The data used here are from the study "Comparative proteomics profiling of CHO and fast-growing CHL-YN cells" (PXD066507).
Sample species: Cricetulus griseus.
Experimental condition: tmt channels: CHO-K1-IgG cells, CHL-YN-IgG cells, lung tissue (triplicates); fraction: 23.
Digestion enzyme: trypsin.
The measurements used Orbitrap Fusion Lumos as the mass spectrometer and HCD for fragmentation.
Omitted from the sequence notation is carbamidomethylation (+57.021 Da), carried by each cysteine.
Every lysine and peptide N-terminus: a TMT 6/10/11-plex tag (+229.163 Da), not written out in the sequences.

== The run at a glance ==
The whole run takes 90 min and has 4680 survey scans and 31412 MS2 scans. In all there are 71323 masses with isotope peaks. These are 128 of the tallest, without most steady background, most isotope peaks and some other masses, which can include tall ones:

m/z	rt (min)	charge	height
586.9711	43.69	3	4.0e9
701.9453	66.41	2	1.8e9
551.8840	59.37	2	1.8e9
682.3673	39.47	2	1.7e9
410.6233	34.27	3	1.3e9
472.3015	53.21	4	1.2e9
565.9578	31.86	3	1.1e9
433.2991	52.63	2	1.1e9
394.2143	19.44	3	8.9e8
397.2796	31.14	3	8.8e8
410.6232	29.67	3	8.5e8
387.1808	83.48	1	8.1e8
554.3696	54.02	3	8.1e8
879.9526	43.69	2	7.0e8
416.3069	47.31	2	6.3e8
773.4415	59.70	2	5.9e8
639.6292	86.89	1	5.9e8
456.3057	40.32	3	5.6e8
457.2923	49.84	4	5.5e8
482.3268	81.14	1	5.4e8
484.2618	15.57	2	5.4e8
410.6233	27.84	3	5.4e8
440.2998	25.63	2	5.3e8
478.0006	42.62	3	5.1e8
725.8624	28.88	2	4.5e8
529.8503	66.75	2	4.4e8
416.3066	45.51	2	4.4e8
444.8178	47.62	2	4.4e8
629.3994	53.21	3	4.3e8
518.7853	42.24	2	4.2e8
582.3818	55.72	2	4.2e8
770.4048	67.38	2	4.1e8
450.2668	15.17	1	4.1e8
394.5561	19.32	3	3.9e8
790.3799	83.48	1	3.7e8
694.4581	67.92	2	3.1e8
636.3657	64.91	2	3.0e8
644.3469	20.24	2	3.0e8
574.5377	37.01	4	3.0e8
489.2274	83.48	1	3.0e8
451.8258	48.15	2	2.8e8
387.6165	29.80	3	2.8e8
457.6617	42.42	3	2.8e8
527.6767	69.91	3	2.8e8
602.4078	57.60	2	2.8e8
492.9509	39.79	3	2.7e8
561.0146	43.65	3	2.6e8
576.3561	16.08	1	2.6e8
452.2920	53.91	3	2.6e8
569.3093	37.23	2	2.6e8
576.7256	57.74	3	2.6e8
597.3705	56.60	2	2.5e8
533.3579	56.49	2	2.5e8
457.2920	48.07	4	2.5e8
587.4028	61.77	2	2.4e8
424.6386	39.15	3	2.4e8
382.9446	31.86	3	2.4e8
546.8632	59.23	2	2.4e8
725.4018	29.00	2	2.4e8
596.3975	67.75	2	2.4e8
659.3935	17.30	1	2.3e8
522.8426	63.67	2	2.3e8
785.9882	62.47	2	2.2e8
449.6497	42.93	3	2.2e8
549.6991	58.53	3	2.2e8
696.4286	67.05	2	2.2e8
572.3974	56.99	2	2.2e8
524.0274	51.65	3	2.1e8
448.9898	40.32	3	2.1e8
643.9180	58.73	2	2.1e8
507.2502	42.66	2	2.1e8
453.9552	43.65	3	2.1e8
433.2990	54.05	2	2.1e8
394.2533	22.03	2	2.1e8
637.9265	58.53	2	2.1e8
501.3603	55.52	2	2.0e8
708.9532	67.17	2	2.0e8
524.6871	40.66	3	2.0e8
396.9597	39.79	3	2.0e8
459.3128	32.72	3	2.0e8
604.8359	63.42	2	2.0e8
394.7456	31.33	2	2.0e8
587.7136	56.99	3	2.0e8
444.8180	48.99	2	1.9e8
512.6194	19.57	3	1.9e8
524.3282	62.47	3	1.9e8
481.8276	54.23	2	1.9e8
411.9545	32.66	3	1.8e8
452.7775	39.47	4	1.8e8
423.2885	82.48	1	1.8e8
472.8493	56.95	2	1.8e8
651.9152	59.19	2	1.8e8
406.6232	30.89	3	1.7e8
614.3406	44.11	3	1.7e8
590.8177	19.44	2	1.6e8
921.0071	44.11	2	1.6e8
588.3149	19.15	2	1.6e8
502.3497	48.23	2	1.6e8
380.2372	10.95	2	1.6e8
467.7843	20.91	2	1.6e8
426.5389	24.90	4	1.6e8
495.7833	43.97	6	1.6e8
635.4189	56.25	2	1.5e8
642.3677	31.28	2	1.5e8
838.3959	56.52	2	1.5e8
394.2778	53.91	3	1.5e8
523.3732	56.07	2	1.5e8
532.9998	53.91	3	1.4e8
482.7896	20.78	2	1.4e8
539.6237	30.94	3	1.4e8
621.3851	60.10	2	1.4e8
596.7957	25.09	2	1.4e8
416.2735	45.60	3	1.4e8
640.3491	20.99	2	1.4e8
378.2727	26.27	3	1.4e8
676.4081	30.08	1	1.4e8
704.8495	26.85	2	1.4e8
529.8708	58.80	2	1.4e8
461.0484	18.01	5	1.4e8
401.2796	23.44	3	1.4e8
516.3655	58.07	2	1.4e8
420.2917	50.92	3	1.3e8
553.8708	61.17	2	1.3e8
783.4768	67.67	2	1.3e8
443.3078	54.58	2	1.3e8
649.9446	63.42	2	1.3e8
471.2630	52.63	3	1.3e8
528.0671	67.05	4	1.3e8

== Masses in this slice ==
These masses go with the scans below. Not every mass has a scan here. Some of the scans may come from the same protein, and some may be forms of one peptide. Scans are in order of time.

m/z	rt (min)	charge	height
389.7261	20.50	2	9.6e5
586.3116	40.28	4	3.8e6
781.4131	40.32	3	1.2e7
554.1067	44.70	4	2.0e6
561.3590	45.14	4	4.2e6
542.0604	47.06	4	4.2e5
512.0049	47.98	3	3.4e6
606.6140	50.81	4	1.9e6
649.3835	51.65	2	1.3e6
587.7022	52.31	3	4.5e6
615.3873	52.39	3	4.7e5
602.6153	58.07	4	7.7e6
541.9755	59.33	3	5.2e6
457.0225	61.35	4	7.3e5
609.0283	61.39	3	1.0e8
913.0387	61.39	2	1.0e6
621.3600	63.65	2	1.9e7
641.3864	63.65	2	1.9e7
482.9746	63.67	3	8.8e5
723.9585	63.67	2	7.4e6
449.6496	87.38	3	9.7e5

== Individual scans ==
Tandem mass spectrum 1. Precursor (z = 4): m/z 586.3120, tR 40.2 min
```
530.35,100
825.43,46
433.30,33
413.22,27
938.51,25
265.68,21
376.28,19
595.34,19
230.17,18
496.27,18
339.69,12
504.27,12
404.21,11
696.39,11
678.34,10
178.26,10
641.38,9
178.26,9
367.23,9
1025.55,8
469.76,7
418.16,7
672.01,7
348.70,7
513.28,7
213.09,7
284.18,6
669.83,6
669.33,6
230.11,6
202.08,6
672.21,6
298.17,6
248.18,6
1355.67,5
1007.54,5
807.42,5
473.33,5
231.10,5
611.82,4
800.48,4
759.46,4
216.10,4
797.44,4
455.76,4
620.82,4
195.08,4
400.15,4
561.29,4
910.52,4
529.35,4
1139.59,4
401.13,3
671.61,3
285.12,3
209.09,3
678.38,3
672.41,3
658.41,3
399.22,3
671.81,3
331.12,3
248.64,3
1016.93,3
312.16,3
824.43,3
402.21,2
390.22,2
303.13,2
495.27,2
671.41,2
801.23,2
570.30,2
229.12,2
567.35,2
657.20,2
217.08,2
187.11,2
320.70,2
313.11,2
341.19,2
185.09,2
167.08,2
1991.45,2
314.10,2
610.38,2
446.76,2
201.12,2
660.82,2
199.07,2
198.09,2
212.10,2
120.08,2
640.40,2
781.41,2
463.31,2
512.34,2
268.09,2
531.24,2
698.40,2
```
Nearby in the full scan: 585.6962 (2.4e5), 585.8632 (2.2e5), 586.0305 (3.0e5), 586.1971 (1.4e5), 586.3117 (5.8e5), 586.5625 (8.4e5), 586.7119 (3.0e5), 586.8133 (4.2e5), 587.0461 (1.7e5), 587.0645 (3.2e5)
Peaks accounted for: 376.28 y1; 433.30 y2; 530.35 y3; 265.68 y3++; 658.41 y4; 759.46 y5; 367.23 b1; 496.27 b2; 248.64 b2++; 595.34 b3; 298.17 b3++; 696.39 b4; 348.70 b4++; 825.43 b5; 413.22 b5++; 938.51 b6; 469.76 b6++; 1025.55 b7; 513.28 b7++; 1139.59 b8; 570.30 b8++; 620.82 b9++; 1355.67 b10; 678.34 b10++; 512.34 y3-H2O; 640.40 y4-H2O; 641.38 y4-NH3; 678.38 b4-H2O; 339.69 b4-H2O++; 807.42 b5-H2O; 404.21 b5-H2O++; 1007.54 b7-H2O; 504.27 b7-H2O++; 561.29 b8-H2O++; 611.82 b9-H2O++; 669.33 b10-H2O++; 669.83 b10-NH3++; 567.35 a3; 797.44 a5; 910.52 a6; 198.09 int(NT-H2O); 199.07 int(TD-H2O); 201.12 int(VT); 202.08 int(SN); 212.10 int(TQ-H2O); 213.09 int(TE-H2O); 216.10 int(NT); 217.08 int(TD); 229.12 int(EV); 230.11 int(TQ); 231.10 int(TE); 285.12 int(SNT-H2O); 303.13 int(SNT); 313.11 int(NTD-H2O); 331.12 int(NTD); 418.16 int(SNTD); 230.17 intact tag
Interpretation: HEVTEISNTDVETQPGK
Reliability: 0.99

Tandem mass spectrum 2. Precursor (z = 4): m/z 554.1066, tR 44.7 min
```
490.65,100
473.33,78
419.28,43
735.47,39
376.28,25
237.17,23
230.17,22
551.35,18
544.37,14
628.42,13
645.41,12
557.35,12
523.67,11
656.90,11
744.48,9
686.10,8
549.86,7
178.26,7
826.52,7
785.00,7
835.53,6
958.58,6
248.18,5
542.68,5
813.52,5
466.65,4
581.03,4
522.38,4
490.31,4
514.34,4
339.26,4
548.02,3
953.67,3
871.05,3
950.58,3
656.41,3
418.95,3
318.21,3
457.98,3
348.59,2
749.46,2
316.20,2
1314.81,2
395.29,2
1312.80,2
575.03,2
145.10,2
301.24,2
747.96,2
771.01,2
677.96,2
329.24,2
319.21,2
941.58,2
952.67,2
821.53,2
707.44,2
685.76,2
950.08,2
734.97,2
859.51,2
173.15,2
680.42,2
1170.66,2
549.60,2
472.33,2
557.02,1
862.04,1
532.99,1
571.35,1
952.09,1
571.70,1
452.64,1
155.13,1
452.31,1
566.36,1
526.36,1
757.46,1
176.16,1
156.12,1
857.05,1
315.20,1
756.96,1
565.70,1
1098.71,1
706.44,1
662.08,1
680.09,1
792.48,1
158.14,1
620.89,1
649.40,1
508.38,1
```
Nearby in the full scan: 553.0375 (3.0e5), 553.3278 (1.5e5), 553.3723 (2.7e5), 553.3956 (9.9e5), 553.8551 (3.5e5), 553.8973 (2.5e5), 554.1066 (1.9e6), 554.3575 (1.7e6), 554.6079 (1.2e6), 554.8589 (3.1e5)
Peaks accounted for: 376.28 y1; 473.33 y2; 237.17 y2++; 544.37 y3; 645.41 y4; 744.48 y5; 859.51 y6; 958.58 y7; 1170.66 y9; 329.24 b1; 522.38 b3++; 348.59 b3+++; 628.42 b5++; 419.28 b5+++; 677.96 b6++; 452.31 b6+++; 735.47 b7++; 490.65 b7+++; 785.00 b8++; 523.67 b8+++; 835.53 b9++; 557.35 b9+++; 871.05 b10++; 581.03 b10+++; 526.36 y3-H2O; 826.52 b9-H2O++; 862.04 b10-H2O++; 301.24 a1; 549.60 precursor-H2O++++; 230.17 intact tag; 452.64 b6+++ isotope
Interpretation: VKKPDVDVTAPK
Reliability: 0.99

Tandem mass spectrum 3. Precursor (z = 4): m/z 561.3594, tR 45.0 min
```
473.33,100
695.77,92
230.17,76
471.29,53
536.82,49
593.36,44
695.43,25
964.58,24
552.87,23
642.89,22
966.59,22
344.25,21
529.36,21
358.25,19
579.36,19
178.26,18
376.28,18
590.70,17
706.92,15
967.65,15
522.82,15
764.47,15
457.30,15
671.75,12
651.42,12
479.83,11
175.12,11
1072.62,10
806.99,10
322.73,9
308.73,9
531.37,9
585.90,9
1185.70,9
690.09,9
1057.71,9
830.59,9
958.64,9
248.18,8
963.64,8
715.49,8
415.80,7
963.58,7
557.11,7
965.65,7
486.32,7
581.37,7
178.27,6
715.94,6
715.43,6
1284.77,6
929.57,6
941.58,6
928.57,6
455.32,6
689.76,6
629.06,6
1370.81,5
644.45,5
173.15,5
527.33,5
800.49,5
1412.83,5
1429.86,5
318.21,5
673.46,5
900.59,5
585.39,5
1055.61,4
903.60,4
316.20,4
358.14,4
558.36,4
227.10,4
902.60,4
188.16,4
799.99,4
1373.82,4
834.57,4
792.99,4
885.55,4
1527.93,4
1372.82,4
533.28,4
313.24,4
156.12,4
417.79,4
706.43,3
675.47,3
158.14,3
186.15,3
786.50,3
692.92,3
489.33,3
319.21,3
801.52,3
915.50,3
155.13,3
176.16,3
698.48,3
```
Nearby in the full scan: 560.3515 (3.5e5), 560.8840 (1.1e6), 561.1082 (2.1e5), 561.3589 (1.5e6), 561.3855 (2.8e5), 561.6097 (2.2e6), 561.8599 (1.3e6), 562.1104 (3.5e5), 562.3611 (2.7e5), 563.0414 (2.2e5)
Peaks accounted for: 376.28 y1; 473.33 y2; 830.59 y3; 415.80 y3++; 958.64 y4; 479.83 y4++; 1057.71 y5; 529.36 y5++; 585.90 y6++; 651.42 y7++; 715.94 y8++; 1527.93 y9; 764.47 y9++; 799.99 y10++; 644.45 b2; 322.73 b2++; 715.49 b3; 358.25 b3++; 941.58 b5; 471.29 b5++; 1072.62 b6; 536.82 b6++; 1185.70 b7; 593.36 b7++; 1284.77 b8; 642.89 b8++; 1412.83 b9; 706.92 b9++; 885.55 b10++; 590.70 b10+++; 455.32 y2-H2O; 557.11 precursor-NH3++++; 227.10 int(PE); 358.14 int(PEM); 486.32 int(QK); 585.39 int(VQK); 698.48 int(IVQK); 230.17 intact tag; 800.49 y10++ isotope
Interpretation: GKAPEMIVQKPK
Reliability: 0.99

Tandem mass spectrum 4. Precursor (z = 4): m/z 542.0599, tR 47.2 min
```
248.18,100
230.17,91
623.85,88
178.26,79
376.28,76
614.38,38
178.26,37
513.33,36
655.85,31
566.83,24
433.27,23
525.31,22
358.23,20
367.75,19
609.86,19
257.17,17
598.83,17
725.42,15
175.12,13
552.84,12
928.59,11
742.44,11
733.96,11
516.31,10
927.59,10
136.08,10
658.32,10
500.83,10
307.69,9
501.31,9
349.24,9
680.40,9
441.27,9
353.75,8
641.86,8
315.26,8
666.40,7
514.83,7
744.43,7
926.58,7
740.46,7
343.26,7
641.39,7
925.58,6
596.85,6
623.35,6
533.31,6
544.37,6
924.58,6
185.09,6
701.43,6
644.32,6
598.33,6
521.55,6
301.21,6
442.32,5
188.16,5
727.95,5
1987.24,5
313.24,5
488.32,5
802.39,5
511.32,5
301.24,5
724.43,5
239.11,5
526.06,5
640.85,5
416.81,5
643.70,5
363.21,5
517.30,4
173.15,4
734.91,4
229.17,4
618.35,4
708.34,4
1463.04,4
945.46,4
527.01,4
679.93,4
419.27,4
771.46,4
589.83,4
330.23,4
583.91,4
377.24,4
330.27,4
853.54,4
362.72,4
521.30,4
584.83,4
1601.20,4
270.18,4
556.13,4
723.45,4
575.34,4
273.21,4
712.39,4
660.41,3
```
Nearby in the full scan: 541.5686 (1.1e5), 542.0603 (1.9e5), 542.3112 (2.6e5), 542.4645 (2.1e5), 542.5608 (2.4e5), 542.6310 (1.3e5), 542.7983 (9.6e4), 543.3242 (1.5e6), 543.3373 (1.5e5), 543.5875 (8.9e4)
Peaks accounted for: 376.28 y1; 513.33 y2; 257.17 y2++; 614.38 y3; 307.69 y3++; 742.44 y4; 377.24 b1; 367.75 b2++; 433.27 b3++; 525.31 b5++; 598.83 b6++; 655.85 b7++; 712.39 b8++; 724.43 y4-H2O; 725.42 y4-NH3; 362.72 y4-H2O++; 363.21 y4-NH3++; 516.31 b5-H2O++; 589.83 b6-H2O++; 349.24 a1; 526.06 precursor-CH4SO++++; 230.17 intact tag
Interpretation: FKMPSM(ox)NIQTHK
Reliability: 0.80
Other possibilities: FKM(ox)PSMNIQTHK (0.20)

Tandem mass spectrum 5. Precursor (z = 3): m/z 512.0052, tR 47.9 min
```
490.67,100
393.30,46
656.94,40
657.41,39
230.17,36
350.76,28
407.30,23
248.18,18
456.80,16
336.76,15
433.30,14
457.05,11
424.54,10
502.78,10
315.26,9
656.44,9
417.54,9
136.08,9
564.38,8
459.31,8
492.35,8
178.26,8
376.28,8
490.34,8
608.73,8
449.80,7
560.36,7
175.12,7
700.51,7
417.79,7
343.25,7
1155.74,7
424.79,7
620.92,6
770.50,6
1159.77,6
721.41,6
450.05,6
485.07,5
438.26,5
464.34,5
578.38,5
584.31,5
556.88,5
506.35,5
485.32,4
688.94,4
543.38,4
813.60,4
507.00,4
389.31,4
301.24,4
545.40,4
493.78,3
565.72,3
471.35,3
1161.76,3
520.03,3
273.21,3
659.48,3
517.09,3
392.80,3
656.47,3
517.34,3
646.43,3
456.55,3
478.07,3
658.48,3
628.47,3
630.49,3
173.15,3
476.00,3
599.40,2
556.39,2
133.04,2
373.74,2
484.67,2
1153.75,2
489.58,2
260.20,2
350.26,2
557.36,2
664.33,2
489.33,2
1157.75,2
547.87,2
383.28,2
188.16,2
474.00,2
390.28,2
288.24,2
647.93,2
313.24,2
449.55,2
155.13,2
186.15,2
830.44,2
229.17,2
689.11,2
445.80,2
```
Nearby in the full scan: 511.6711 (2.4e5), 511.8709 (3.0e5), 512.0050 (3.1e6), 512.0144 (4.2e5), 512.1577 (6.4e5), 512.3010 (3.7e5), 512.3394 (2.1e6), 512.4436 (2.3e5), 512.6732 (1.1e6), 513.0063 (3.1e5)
Peaks accounted for: 376.28 y1; 721.41 y4; 343.25 b1; 700.51 b2; 350.76 b2++; 813.60 b3; 407.30 b3++; 506.35 b5++; 459.31 y2-CH4SO; 560.36 y3-CH4SO; 657.41 y4-CH4SO; 770.50 y5-CH4SO; 315.26 a1; 490.67 precursor-CH4SO+++; 230.17 intact tag
Interpretation: IKIPTM(ox)K
Reliability: 0.85
Other possibilities: other (0.15)

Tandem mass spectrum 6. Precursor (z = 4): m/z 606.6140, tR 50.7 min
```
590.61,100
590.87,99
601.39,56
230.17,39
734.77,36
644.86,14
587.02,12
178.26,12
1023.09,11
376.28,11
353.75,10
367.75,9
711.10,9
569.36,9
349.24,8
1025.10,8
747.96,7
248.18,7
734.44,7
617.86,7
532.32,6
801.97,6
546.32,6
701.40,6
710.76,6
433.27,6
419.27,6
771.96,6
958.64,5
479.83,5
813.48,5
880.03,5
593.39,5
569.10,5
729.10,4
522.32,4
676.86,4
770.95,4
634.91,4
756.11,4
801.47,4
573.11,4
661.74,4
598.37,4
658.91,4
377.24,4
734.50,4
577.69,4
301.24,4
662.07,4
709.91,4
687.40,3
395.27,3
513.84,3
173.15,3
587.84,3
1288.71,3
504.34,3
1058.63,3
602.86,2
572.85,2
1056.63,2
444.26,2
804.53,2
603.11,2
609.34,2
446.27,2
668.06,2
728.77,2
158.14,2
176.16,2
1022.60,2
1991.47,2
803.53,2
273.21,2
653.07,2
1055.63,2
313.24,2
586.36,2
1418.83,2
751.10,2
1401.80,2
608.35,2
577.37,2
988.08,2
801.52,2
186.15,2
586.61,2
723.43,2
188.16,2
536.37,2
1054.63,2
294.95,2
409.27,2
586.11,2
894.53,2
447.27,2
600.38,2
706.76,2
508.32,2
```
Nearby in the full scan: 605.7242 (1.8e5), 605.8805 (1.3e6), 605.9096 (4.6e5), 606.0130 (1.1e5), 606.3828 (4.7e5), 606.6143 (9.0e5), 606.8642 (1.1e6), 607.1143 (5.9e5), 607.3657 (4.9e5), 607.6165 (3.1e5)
Peaks accounted for: 376.28 y1; 504.34 y2; 601.39 y3; 958.64 y4; 479.83 y4++; 536.37 y5++; 593.39 y6++; 658.91 y7++; 723.43 y8++; 771.96 y9++; 377.24 b1; 734.50 b2; 367.75 b2++; 676.86 b7++; 608.35 b9+++; 1288.71 b7-CH4SO; 1401.80 b8-CH4SO; 349.24 a1; 590.61 precursor-CH4SO++++; 230.17 intact tag; 590.87 precursor-CH4SO++++ isotope
Interpretation: FKM(ox)PEMNIKPQK
Reliability: 0.70
Other possibilities: FKMPEM(ox)NIKPQK (0.25)

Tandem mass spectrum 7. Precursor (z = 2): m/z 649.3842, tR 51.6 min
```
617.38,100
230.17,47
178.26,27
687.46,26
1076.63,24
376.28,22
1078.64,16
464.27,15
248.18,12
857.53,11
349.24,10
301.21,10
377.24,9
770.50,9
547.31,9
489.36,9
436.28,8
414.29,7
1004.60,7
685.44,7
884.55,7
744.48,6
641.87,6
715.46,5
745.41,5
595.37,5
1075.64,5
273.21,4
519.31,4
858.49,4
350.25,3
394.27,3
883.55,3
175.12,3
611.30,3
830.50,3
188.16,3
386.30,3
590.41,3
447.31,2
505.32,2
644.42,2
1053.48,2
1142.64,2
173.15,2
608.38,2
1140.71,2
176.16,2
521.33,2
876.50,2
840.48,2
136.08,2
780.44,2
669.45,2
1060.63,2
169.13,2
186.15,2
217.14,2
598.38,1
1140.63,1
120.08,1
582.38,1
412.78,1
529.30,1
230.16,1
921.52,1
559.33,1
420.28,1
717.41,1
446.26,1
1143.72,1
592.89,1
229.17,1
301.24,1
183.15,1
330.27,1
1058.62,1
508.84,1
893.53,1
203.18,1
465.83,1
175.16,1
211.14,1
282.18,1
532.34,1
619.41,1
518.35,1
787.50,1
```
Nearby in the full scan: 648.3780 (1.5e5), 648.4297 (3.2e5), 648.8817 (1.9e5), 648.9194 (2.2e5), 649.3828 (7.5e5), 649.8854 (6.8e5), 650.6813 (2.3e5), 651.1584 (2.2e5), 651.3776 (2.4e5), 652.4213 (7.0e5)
Peaks accounted for: 376.28 y1; 489.36 y2; 590.41 y3; 687.46 y4; 921.52 y6; 377.24 b1; 464.27 b2; 611.30 b3; 669.45 y4-H2O; 770.50 y5-CH4SO; 857.53 y6-CH4SO; 446.26 b2-H2O; 547.31 b3-CH4SO; 745.41 b5-CH4SO; 858.49 b6-CH4SO; 349.24 a1; 436.28 a2; 617.38 precursor-CH4SO++; 120.08 imm(F); 230.17 intact tag
Interpretation: FSM(ox)PTLK
Reliability: 0.99

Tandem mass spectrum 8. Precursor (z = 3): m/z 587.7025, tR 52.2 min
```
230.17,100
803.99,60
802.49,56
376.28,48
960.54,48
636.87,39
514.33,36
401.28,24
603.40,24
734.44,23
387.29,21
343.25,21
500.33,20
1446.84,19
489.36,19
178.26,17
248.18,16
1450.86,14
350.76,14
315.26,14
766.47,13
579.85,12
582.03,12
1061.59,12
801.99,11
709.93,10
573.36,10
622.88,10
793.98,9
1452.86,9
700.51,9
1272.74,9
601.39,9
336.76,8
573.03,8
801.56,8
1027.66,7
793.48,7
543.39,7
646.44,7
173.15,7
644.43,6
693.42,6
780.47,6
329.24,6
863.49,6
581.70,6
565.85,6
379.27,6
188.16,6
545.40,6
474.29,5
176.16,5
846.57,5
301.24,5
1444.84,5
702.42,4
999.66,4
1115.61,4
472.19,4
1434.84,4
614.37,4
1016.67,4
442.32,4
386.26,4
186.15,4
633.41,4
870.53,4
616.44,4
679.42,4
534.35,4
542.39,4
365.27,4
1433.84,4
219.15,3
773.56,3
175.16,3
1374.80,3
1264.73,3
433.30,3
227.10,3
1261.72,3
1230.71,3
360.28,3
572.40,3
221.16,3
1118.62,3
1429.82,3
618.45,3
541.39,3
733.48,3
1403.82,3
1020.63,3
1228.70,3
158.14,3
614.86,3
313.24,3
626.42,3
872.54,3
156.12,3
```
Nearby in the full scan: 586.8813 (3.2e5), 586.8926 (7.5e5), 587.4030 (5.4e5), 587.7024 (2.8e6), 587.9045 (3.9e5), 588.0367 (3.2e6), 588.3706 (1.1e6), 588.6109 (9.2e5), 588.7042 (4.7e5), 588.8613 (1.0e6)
Peaks accounted for: 376.28 y1; 489.36 y2; 603.40 y3; 734.44 y4; 863.49 y5; 960.54 y6; 1061.59 y7; 709.93 y8++; 343.25 b1; 700.51 b2; 350.76 b2++; 801.56 b3; 401.28 b3++; 1027.66 b5; 514.33 b5++; 579.85 b6++; 1272.74 b7; 636.87 b7++; 693.42 b8++; 315.26 a1; 773.56 a3; 999.66 a5; 581.70 precursor-H2O+++; 582.03 precursor-NH3+++; 472.19 int(PEMN); 230.17 intact tag
Interpretation: LKTPEMNIK
Reliability: 0.99

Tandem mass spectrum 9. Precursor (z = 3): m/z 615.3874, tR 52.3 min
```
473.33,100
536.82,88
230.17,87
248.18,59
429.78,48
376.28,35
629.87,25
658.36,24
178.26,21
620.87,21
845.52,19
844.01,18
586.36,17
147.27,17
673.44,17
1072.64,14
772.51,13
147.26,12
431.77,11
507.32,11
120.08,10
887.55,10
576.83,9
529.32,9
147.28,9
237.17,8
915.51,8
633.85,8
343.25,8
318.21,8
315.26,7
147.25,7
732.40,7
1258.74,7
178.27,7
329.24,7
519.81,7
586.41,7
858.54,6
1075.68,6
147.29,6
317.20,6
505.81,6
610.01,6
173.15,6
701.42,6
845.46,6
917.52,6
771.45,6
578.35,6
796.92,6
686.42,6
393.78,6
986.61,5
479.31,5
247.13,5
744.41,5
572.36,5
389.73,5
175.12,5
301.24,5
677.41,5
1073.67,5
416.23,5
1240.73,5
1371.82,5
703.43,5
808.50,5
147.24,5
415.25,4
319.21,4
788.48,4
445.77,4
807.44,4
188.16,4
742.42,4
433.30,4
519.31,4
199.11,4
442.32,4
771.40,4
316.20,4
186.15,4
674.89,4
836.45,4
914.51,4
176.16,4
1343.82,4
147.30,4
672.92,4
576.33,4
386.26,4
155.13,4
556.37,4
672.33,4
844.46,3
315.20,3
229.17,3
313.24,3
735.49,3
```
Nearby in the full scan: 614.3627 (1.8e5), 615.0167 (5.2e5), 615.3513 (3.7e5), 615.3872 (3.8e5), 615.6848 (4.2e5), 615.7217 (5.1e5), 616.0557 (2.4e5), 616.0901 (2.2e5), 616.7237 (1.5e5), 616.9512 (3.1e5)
Peaks accounted for: 376.28 y1; 473.33 y2; 237.17 y2++; 586.41 y3; 673.44 y4; 772.51 y5; 887.55 y6; 986.61 y7; 329.24 b1; 858.54 b4; 429.78 b4++; 479.31 b5++; 1072.64 b6; 536.82 b6++; 586.36 b7++; 1258.74 b8; 629.87 b8++; 1371.82 b9; 686.42 b9++; 1240.73 b8-H2O; 620.87 b8-H2O++; 677.41 b9-H2O++; 301.24 a1; 1343.82 a9; 230.17 intact tag
Interpretation: VKGDVDVSLPK
Reliability: 0.99

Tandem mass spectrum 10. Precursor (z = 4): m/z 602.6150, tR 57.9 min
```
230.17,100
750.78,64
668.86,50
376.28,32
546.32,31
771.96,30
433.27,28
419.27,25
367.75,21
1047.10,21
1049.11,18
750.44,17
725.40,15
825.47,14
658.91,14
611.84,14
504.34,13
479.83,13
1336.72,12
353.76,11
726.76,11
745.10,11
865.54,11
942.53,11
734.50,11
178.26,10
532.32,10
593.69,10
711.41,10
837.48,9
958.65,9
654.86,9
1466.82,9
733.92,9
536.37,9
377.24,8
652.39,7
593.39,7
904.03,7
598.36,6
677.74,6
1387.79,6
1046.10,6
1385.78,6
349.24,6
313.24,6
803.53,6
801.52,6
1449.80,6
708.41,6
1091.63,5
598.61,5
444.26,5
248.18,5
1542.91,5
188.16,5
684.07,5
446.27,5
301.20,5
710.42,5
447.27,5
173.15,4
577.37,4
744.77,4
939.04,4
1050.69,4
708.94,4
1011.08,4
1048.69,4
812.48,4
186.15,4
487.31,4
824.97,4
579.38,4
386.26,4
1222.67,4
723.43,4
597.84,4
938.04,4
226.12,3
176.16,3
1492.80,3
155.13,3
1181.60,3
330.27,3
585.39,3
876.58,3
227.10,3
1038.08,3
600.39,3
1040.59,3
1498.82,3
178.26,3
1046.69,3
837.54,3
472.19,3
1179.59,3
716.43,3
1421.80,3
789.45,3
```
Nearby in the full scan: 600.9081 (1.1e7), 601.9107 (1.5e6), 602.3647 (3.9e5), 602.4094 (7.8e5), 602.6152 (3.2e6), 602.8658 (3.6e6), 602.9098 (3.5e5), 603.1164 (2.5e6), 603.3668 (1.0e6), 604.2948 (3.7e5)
Peaks accounted for: 376.28 y1; 504.34 y2; 301.20 y3++; 958.65 y4; 479.83 y4++; 536.37 y5++; 593.39 y6++; 658.91 y7++; 723.43 y8++; 1542.91 y9; 771.96 y9++; 837.48 y10++; 677.74 y11+++; 377.24 b1; 734.50 b2; 367.75 b2++; 865.54 b3; 433.27 b3++; 1091.63 b5; 546.32 b5++; 1222.67 b6; 611.84 b6++; 1336.72 b7; 668.86 b7++; 1449.80 b8; 725.40 b8++; 904.03 b9++; 487.31 y2-NH3; 349.24 a1; 837.54 a3; 1421.80 a8; 598.36 precursor-NH3++++; 226.12 int(PQ); 227.10 int(PE); 472.19 int(PEMN); 585.39 int(NIK); 716.43 int(MNIK); 942.53 int(PEMNIK); 230.17 intact tag; 598.61 precursor-NH3++++ isotope
Interpretation: FKMPEMNIKPQK
Reliability: 0.99

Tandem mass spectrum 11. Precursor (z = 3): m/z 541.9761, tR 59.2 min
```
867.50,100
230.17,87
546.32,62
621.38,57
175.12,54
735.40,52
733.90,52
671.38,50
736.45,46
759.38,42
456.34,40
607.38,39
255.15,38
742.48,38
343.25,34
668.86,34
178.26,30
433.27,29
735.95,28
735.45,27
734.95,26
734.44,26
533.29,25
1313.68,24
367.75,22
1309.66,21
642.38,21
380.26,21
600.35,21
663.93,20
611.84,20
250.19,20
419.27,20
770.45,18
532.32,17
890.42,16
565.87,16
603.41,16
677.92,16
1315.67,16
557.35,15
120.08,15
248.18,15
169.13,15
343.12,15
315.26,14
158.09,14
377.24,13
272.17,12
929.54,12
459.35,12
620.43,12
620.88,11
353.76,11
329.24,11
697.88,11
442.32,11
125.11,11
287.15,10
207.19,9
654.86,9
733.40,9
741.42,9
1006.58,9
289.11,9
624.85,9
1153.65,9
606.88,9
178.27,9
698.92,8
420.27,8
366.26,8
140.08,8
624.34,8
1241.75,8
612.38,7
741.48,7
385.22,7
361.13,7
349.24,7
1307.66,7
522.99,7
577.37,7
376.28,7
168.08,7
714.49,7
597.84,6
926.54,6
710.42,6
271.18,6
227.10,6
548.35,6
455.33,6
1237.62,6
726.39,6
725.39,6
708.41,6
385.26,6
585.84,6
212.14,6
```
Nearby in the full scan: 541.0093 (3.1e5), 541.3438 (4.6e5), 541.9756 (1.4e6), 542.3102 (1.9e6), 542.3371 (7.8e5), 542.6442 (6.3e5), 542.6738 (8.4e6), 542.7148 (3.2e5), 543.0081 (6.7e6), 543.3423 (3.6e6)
Peaks accounted for: 175.12 y1; 533.29 y4; 759.38 y6; 890.42 y7; 624.34 y8++; 377.24 b1; 367.75 b2++; 433.27 b3++; 546.32 b5++; 611.84 b6++; 668.86 b7++; 158.09 y1-NH3; 271.18 y2-NH3; 385.22 y3-NH3; 349.24 a1; 120.08 imm(F); 230.17 intact tag; 624.85 y8++ isotope
Interpretation: FKMPEMNIR
Reliability: 0.99
Further peaks fit a co-eluting peptide: ILFRPVASQLPR [z=3] - 272.17 y2; 385.26 y3; 456.34 b2; 600.35 y5; 603.41 b3; 671.38 y6; 770.45 y7; 867.50 y8; 1241.75 b9

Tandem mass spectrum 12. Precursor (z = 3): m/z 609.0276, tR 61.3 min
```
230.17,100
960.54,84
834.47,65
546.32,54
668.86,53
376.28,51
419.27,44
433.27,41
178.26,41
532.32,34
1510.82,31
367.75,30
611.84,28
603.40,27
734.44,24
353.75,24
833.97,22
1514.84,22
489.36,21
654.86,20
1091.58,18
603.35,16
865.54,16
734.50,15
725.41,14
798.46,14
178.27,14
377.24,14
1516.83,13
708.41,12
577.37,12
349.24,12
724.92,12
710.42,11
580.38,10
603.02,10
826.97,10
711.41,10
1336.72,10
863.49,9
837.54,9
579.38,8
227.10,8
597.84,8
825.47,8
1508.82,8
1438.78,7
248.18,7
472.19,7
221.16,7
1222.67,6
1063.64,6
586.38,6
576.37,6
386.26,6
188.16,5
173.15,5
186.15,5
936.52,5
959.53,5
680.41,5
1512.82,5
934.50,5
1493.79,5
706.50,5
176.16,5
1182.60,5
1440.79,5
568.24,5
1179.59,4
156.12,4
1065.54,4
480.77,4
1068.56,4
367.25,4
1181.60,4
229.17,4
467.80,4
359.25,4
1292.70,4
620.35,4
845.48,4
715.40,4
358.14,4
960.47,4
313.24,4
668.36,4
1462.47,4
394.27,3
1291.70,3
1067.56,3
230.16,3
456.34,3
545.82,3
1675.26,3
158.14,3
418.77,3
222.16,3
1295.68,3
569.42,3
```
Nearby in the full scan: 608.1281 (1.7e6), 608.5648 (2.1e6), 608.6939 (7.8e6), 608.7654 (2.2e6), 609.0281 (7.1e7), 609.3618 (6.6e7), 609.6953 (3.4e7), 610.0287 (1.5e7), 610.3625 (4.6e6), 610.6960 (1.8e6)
Relative to scan 10, the neutral mass is about 582.37 Da lighter. The peaks in common include that scan's b3++, b5++, b6, b6++, b7, b7++, b8++ and y1. Shifted by that mass, divided by the ion's charge: scan 10's y9 to 960.54 (y6 here), y9++ to 480.77 (y6++ here).
Peaks accounted for: 376.28 y1; 489.36 y2; 603.40 y3; 734.44 y4; 863.49 y5; 960.54 y6; 480.77 y6++; 1091.58 y7; 724.92 y8++; 377.24 b1; 734.50 b2; 367.75 b2++; 865.54 b3; 433.27 b3++; 546.32 b5++; 1222.67 b6; 611.84 b6++; 1336.72 b7; 668.86 b7++; 725.41 b8++; 359.25 y1-NH3; 586.38 y3-NH3; 845.48 y5-H2O; 349.24 a1; 706.50 a2; 837.54 a3; 603.02 precursor-H2O+++; 603.35 precursor-NH3+++; 227.10 int(PE); 358.14 int(MPE); 472.19 int(PEMN); 715.40 int(KMPE); 230.17 intact tag
Interpretation: FKMPEMNIK
Reliability: 0.99

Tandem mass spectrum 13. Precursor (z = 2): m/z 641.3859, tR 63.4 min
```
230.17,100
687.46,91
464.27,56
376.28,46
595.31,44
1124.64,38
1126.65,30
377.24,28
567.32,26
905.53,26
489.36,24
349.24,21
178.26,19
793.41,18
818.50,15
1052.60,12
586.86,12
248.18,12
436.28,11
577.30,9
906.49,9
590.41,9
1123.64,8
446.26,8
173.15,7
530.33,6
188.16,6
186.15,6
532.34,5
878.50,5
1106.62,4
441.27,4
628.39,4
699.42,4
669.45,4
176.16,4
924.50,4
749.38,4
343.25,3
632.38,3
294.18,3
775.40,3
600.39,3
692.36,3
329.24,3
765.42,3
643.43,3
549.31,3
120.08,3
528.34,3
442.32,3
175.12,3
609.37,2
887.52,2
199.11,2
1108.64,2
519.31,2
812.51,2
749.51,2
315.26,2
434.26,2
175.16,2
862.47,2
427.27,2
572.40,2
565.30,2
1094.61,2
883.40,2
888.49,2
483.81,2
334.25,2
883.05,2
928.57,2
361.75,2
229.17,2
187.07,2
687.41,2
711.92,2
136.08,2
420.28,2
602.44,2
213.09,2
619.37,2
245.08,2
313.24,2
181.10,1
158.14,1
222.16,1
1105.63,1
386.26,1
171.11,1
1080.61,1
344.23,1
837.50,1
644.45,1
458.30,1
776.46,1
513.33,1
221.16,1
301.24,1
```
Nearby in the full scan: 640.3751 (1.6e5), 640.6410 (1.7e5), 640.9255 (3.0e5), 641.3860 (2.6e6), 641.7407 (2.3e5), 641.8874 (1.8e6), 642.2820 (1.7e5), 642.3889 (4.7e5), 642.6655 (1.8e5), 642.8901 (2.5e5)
Against scan 7, the neutral mass is about 16.00 Da lighter. Recurring here: that scan's b1, b2, y1, y2, y3 and y4. Shifted by that mass: that scan's b3 to 595.31, y6 to 905.53.
Peaks accounted for: 376.28 y1; 489.36 y2; 590.41 y3; 687.46 y4; 344.23 y4++; 818.50 y5; 905.53 y6; 377.24 b1; 464.27 b2; 595.31 b3; 692.36 b4; 793.41 b5; 906.49 b6; 572.40 y3-H2O; 669.45 y4-H2O; 887.52 y6-H2O; 446.26 b2-H2O; 577.30 b3-H2O; 775.40 b5-H2O; 888.49 b6-H2O; 349.24 a1; 436.28 a2; 567.32 a3; 765.42 a5; 878.50 a6; 632.38 precursor-H2O++; 171.11 int(PT-CO); 181.10 int(PT-H2O); 199.11 int(PT); 120.08 imm(F); 230.17 intact tag
Interpretation: FSMPTLK
Reliability: 0.99

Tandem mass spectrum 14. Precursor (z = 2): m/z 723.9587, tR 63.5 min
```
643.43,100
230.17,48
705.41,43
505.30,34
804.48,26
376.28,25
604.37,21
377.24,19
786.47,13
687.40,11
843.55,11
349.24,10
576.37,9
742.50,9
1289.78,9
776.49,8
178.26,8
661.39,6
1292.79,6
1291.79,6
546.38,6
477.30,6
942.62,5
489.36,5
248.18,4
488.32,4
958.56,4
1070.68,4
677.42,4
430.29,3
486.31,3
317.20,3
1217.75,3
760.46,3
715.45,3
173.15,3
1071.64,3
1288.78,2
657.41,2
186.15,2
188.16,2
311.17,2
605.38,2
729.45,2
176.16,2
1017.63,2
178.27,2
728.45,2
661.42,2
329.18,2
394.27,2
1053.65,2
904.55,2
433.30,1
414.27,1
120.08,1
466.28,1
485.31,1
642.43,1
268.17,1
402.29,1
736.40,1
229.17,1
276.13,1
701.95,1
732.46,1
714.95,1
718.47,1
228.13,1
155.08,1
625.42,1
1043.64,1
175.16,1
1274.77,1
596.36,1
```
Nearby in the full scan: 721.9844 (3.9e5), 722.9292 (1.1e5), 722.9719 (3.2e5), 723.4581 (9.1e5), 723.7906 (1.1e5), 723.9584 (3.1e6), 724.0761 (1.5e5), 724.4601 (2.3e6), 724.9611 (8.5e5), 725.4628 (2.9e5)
Peaks accounted for: 376.28 y1; 489.36 y2; 546.38 y3; 643.43 y4; 742.50 y5; 843.55 y6; 942.62 y7; 1070.68 y8; 377.24 b1; 505.30 b2; 604.37 b3; 705.41 b4; 804.48 b5; 958.56 b7; 1071.64 b8; 625.42 y4-H2O; 1053.65 y8-NH3; 687.40 b4-H2O; 786.47 b5-H2O; 349.24 a1; 477.30 a2; 576.37 a3; 677.42 a4; 776.49 a5; 1043.64 a8; 714.95 precursor-H2O++; 715.45 precursor-NH3++; 155.08 int(PG); 228.13 int(QV); 268.17 int(PGI); 311.17 int(QVT-H2O); 329.18 int(QVT); 120.08 imm(F); 230.17 intact tag
Interpretation: FQVTVPGIK
Reliability: 0.99
Further peaks fit a co-eluting peptide: SIINALTQK [z=2] - 430.29 b2; 605.38 y3; 657.41 b4; 718.47 y4; 728.45 b5

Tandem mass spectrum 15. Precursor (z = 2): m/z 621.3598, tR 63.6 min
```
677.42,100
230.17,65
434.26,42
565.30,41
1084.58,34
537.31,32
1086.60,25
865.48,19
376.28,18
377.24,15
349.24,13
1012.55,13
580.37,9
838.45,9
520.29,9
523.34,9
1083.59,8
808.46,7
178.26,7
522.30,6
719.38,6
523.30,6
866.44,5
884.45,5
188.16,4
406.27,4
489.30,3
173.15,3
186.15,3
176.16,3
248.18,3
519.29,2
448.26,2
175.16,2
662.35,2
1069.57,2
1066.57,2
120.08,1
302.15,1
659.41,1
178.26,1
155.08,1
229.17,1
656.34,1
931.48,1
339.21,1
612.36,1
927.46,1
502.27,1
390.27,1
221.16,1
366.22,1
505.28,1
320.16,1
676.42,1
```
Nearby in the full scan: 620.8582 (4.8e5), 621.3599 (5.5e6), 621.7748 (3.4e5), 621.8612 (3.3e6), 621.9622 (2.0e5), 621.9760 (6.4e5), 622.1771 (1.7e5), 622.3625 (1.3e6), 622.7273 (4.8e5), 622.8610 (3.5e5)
Peaks accounted for: 376.28 y1; 523.34 y2; 580.37 y3; 677.42 y4; 339.21 y4++; 808.46 y5; 865.48 y6; 377.24 b1; 434.26 b2; 565.30 b3; 662.35 b4; 719.38 b5; 866.44 b6; 659.41 y4-H2O; 349.24 a1; 406.27 a2; 537.31 a3; 838.45 a6; 612.36 precursor-H2O++; 155.08 int(PG); 302.15 int(PGF); 120.08 imm(F); 230.17 intact tag
Interpretation: FGMPGFK
Reliability: 0.99

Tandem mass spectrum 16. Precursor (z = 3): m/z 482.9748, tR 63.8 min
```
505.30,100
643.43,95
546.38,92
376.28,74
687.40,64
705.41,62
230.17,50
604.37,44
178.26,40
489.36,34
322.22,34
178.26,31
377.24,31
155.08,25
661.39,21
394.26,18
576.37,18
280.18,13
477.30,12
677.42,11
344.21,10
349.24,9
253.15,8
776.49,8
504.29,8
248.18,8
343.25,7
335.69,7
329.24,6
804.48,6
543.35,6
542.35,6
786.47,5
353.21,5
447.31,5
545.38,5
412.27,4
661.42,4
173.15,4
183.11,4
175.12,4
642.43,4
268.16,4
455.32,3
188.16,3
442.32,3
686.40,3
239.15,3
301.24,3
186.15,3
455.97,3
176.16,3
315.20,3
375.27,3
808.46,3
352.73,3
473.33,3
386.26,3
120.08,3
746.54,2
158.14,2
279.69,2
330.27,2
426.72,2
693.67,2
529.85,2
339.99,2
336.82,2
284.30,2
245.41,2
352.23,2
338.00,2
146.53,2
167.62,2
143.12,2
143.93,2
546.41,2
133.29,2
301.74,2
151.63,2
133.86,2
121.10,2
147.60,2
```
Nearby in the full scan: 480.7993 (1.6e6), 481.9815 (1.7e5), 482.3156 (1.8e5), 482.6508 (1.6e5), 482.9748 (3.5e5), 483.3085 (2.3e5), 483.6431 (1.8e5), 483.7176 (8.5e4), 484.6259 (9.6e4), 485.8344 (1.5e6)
Same neutral mass as scan 14, in a different charge state and at about the same time. Shared peaks include that scan's b2, b3, b4, b5, y1, y2, y3 and y4.
Peaks accounted for: 376.28 y1; 489.36 y2; 546.38 y3; 643.43 y4; 322.22 y4++; 377.24 b1; 505.30 b2; 604.37 b3; 705.41 b4; 804.48 b5; 687.40 b4-H2O; 786.47 b5-H2O; 349.24 a1; 576.37 a3; 677.42 a4; 776.49 a5; 477.30 precursor-NH3+++; 155.08 int(PG); 268.16 int(PGI); 120.08 imm(F); 230.17 intact tag
Interpretation: FQVTVPGIK
Reliability: 0.99

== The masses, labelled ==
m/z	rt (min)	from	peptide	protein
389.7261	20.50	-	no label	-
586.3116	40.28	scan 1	HEVTEISNTDVETQPGK	Ahnak
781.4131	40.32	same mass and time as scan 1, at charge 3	HEVTEISNTDVETQPGK	Ahnak
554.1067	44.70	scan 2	VKKPDVDVTAPK	Ahnak
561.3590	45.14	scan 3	GKAPEMIVQKPK	Ahnak
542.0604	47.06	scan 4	FKMPSM(ox)NIQTHK (site uncertain)	Ahnak
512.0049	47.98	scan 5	IKIPTM(ox)K	Ahnak
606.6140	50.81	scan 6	FKM(ox)PEMNIKPQK (site uncertain)	Ahnak
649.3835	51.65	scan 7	FSM(ox)PTLK	Ahnak
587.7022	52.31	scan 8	LKTPEMNIK	Ahnak
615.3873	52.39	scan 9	VKGDVDVSLPK	Ahnak
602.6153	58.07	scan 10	FKMPEMNIKPQK	Ahnak
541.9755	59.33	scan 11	FKMPEMNIR	Ahnak
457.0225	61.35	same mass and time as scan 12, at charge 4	FKMPEMNIK	Ahnak
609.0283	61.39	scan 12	FKMPEMNIK	Ahnak
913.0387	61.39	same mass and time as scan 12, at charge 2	FKMPEMNIK	Ahnak
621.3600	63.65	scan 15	FGMPGFK	Ahnak
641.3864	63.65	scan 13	FSMPTLK	Ahnak
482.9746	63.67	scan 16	FQVTVPGIK	Ahnak
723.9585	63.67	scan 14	FQVTVPGIK	Ahnak
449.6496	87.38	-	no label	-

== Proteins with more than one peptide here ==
- Scans 1, 2, 3, 4, 5, 6, 7, 8, 9, 10, 11, 12, 13, 14, 15 and 16: 13 peptides of Neuroblast differentiation-associated protein AHNAK isoform X20 (Ahnak, A0A9J7GVT0). These scans cover residues 188-204, 246-254, 307-313, 490-501, 806-814, 885-891, 934-942, 1134-1140, 1311-1319, 1335-1345, 1565-1576, 1691-1702 and 3188-3199 of its 5551 residues.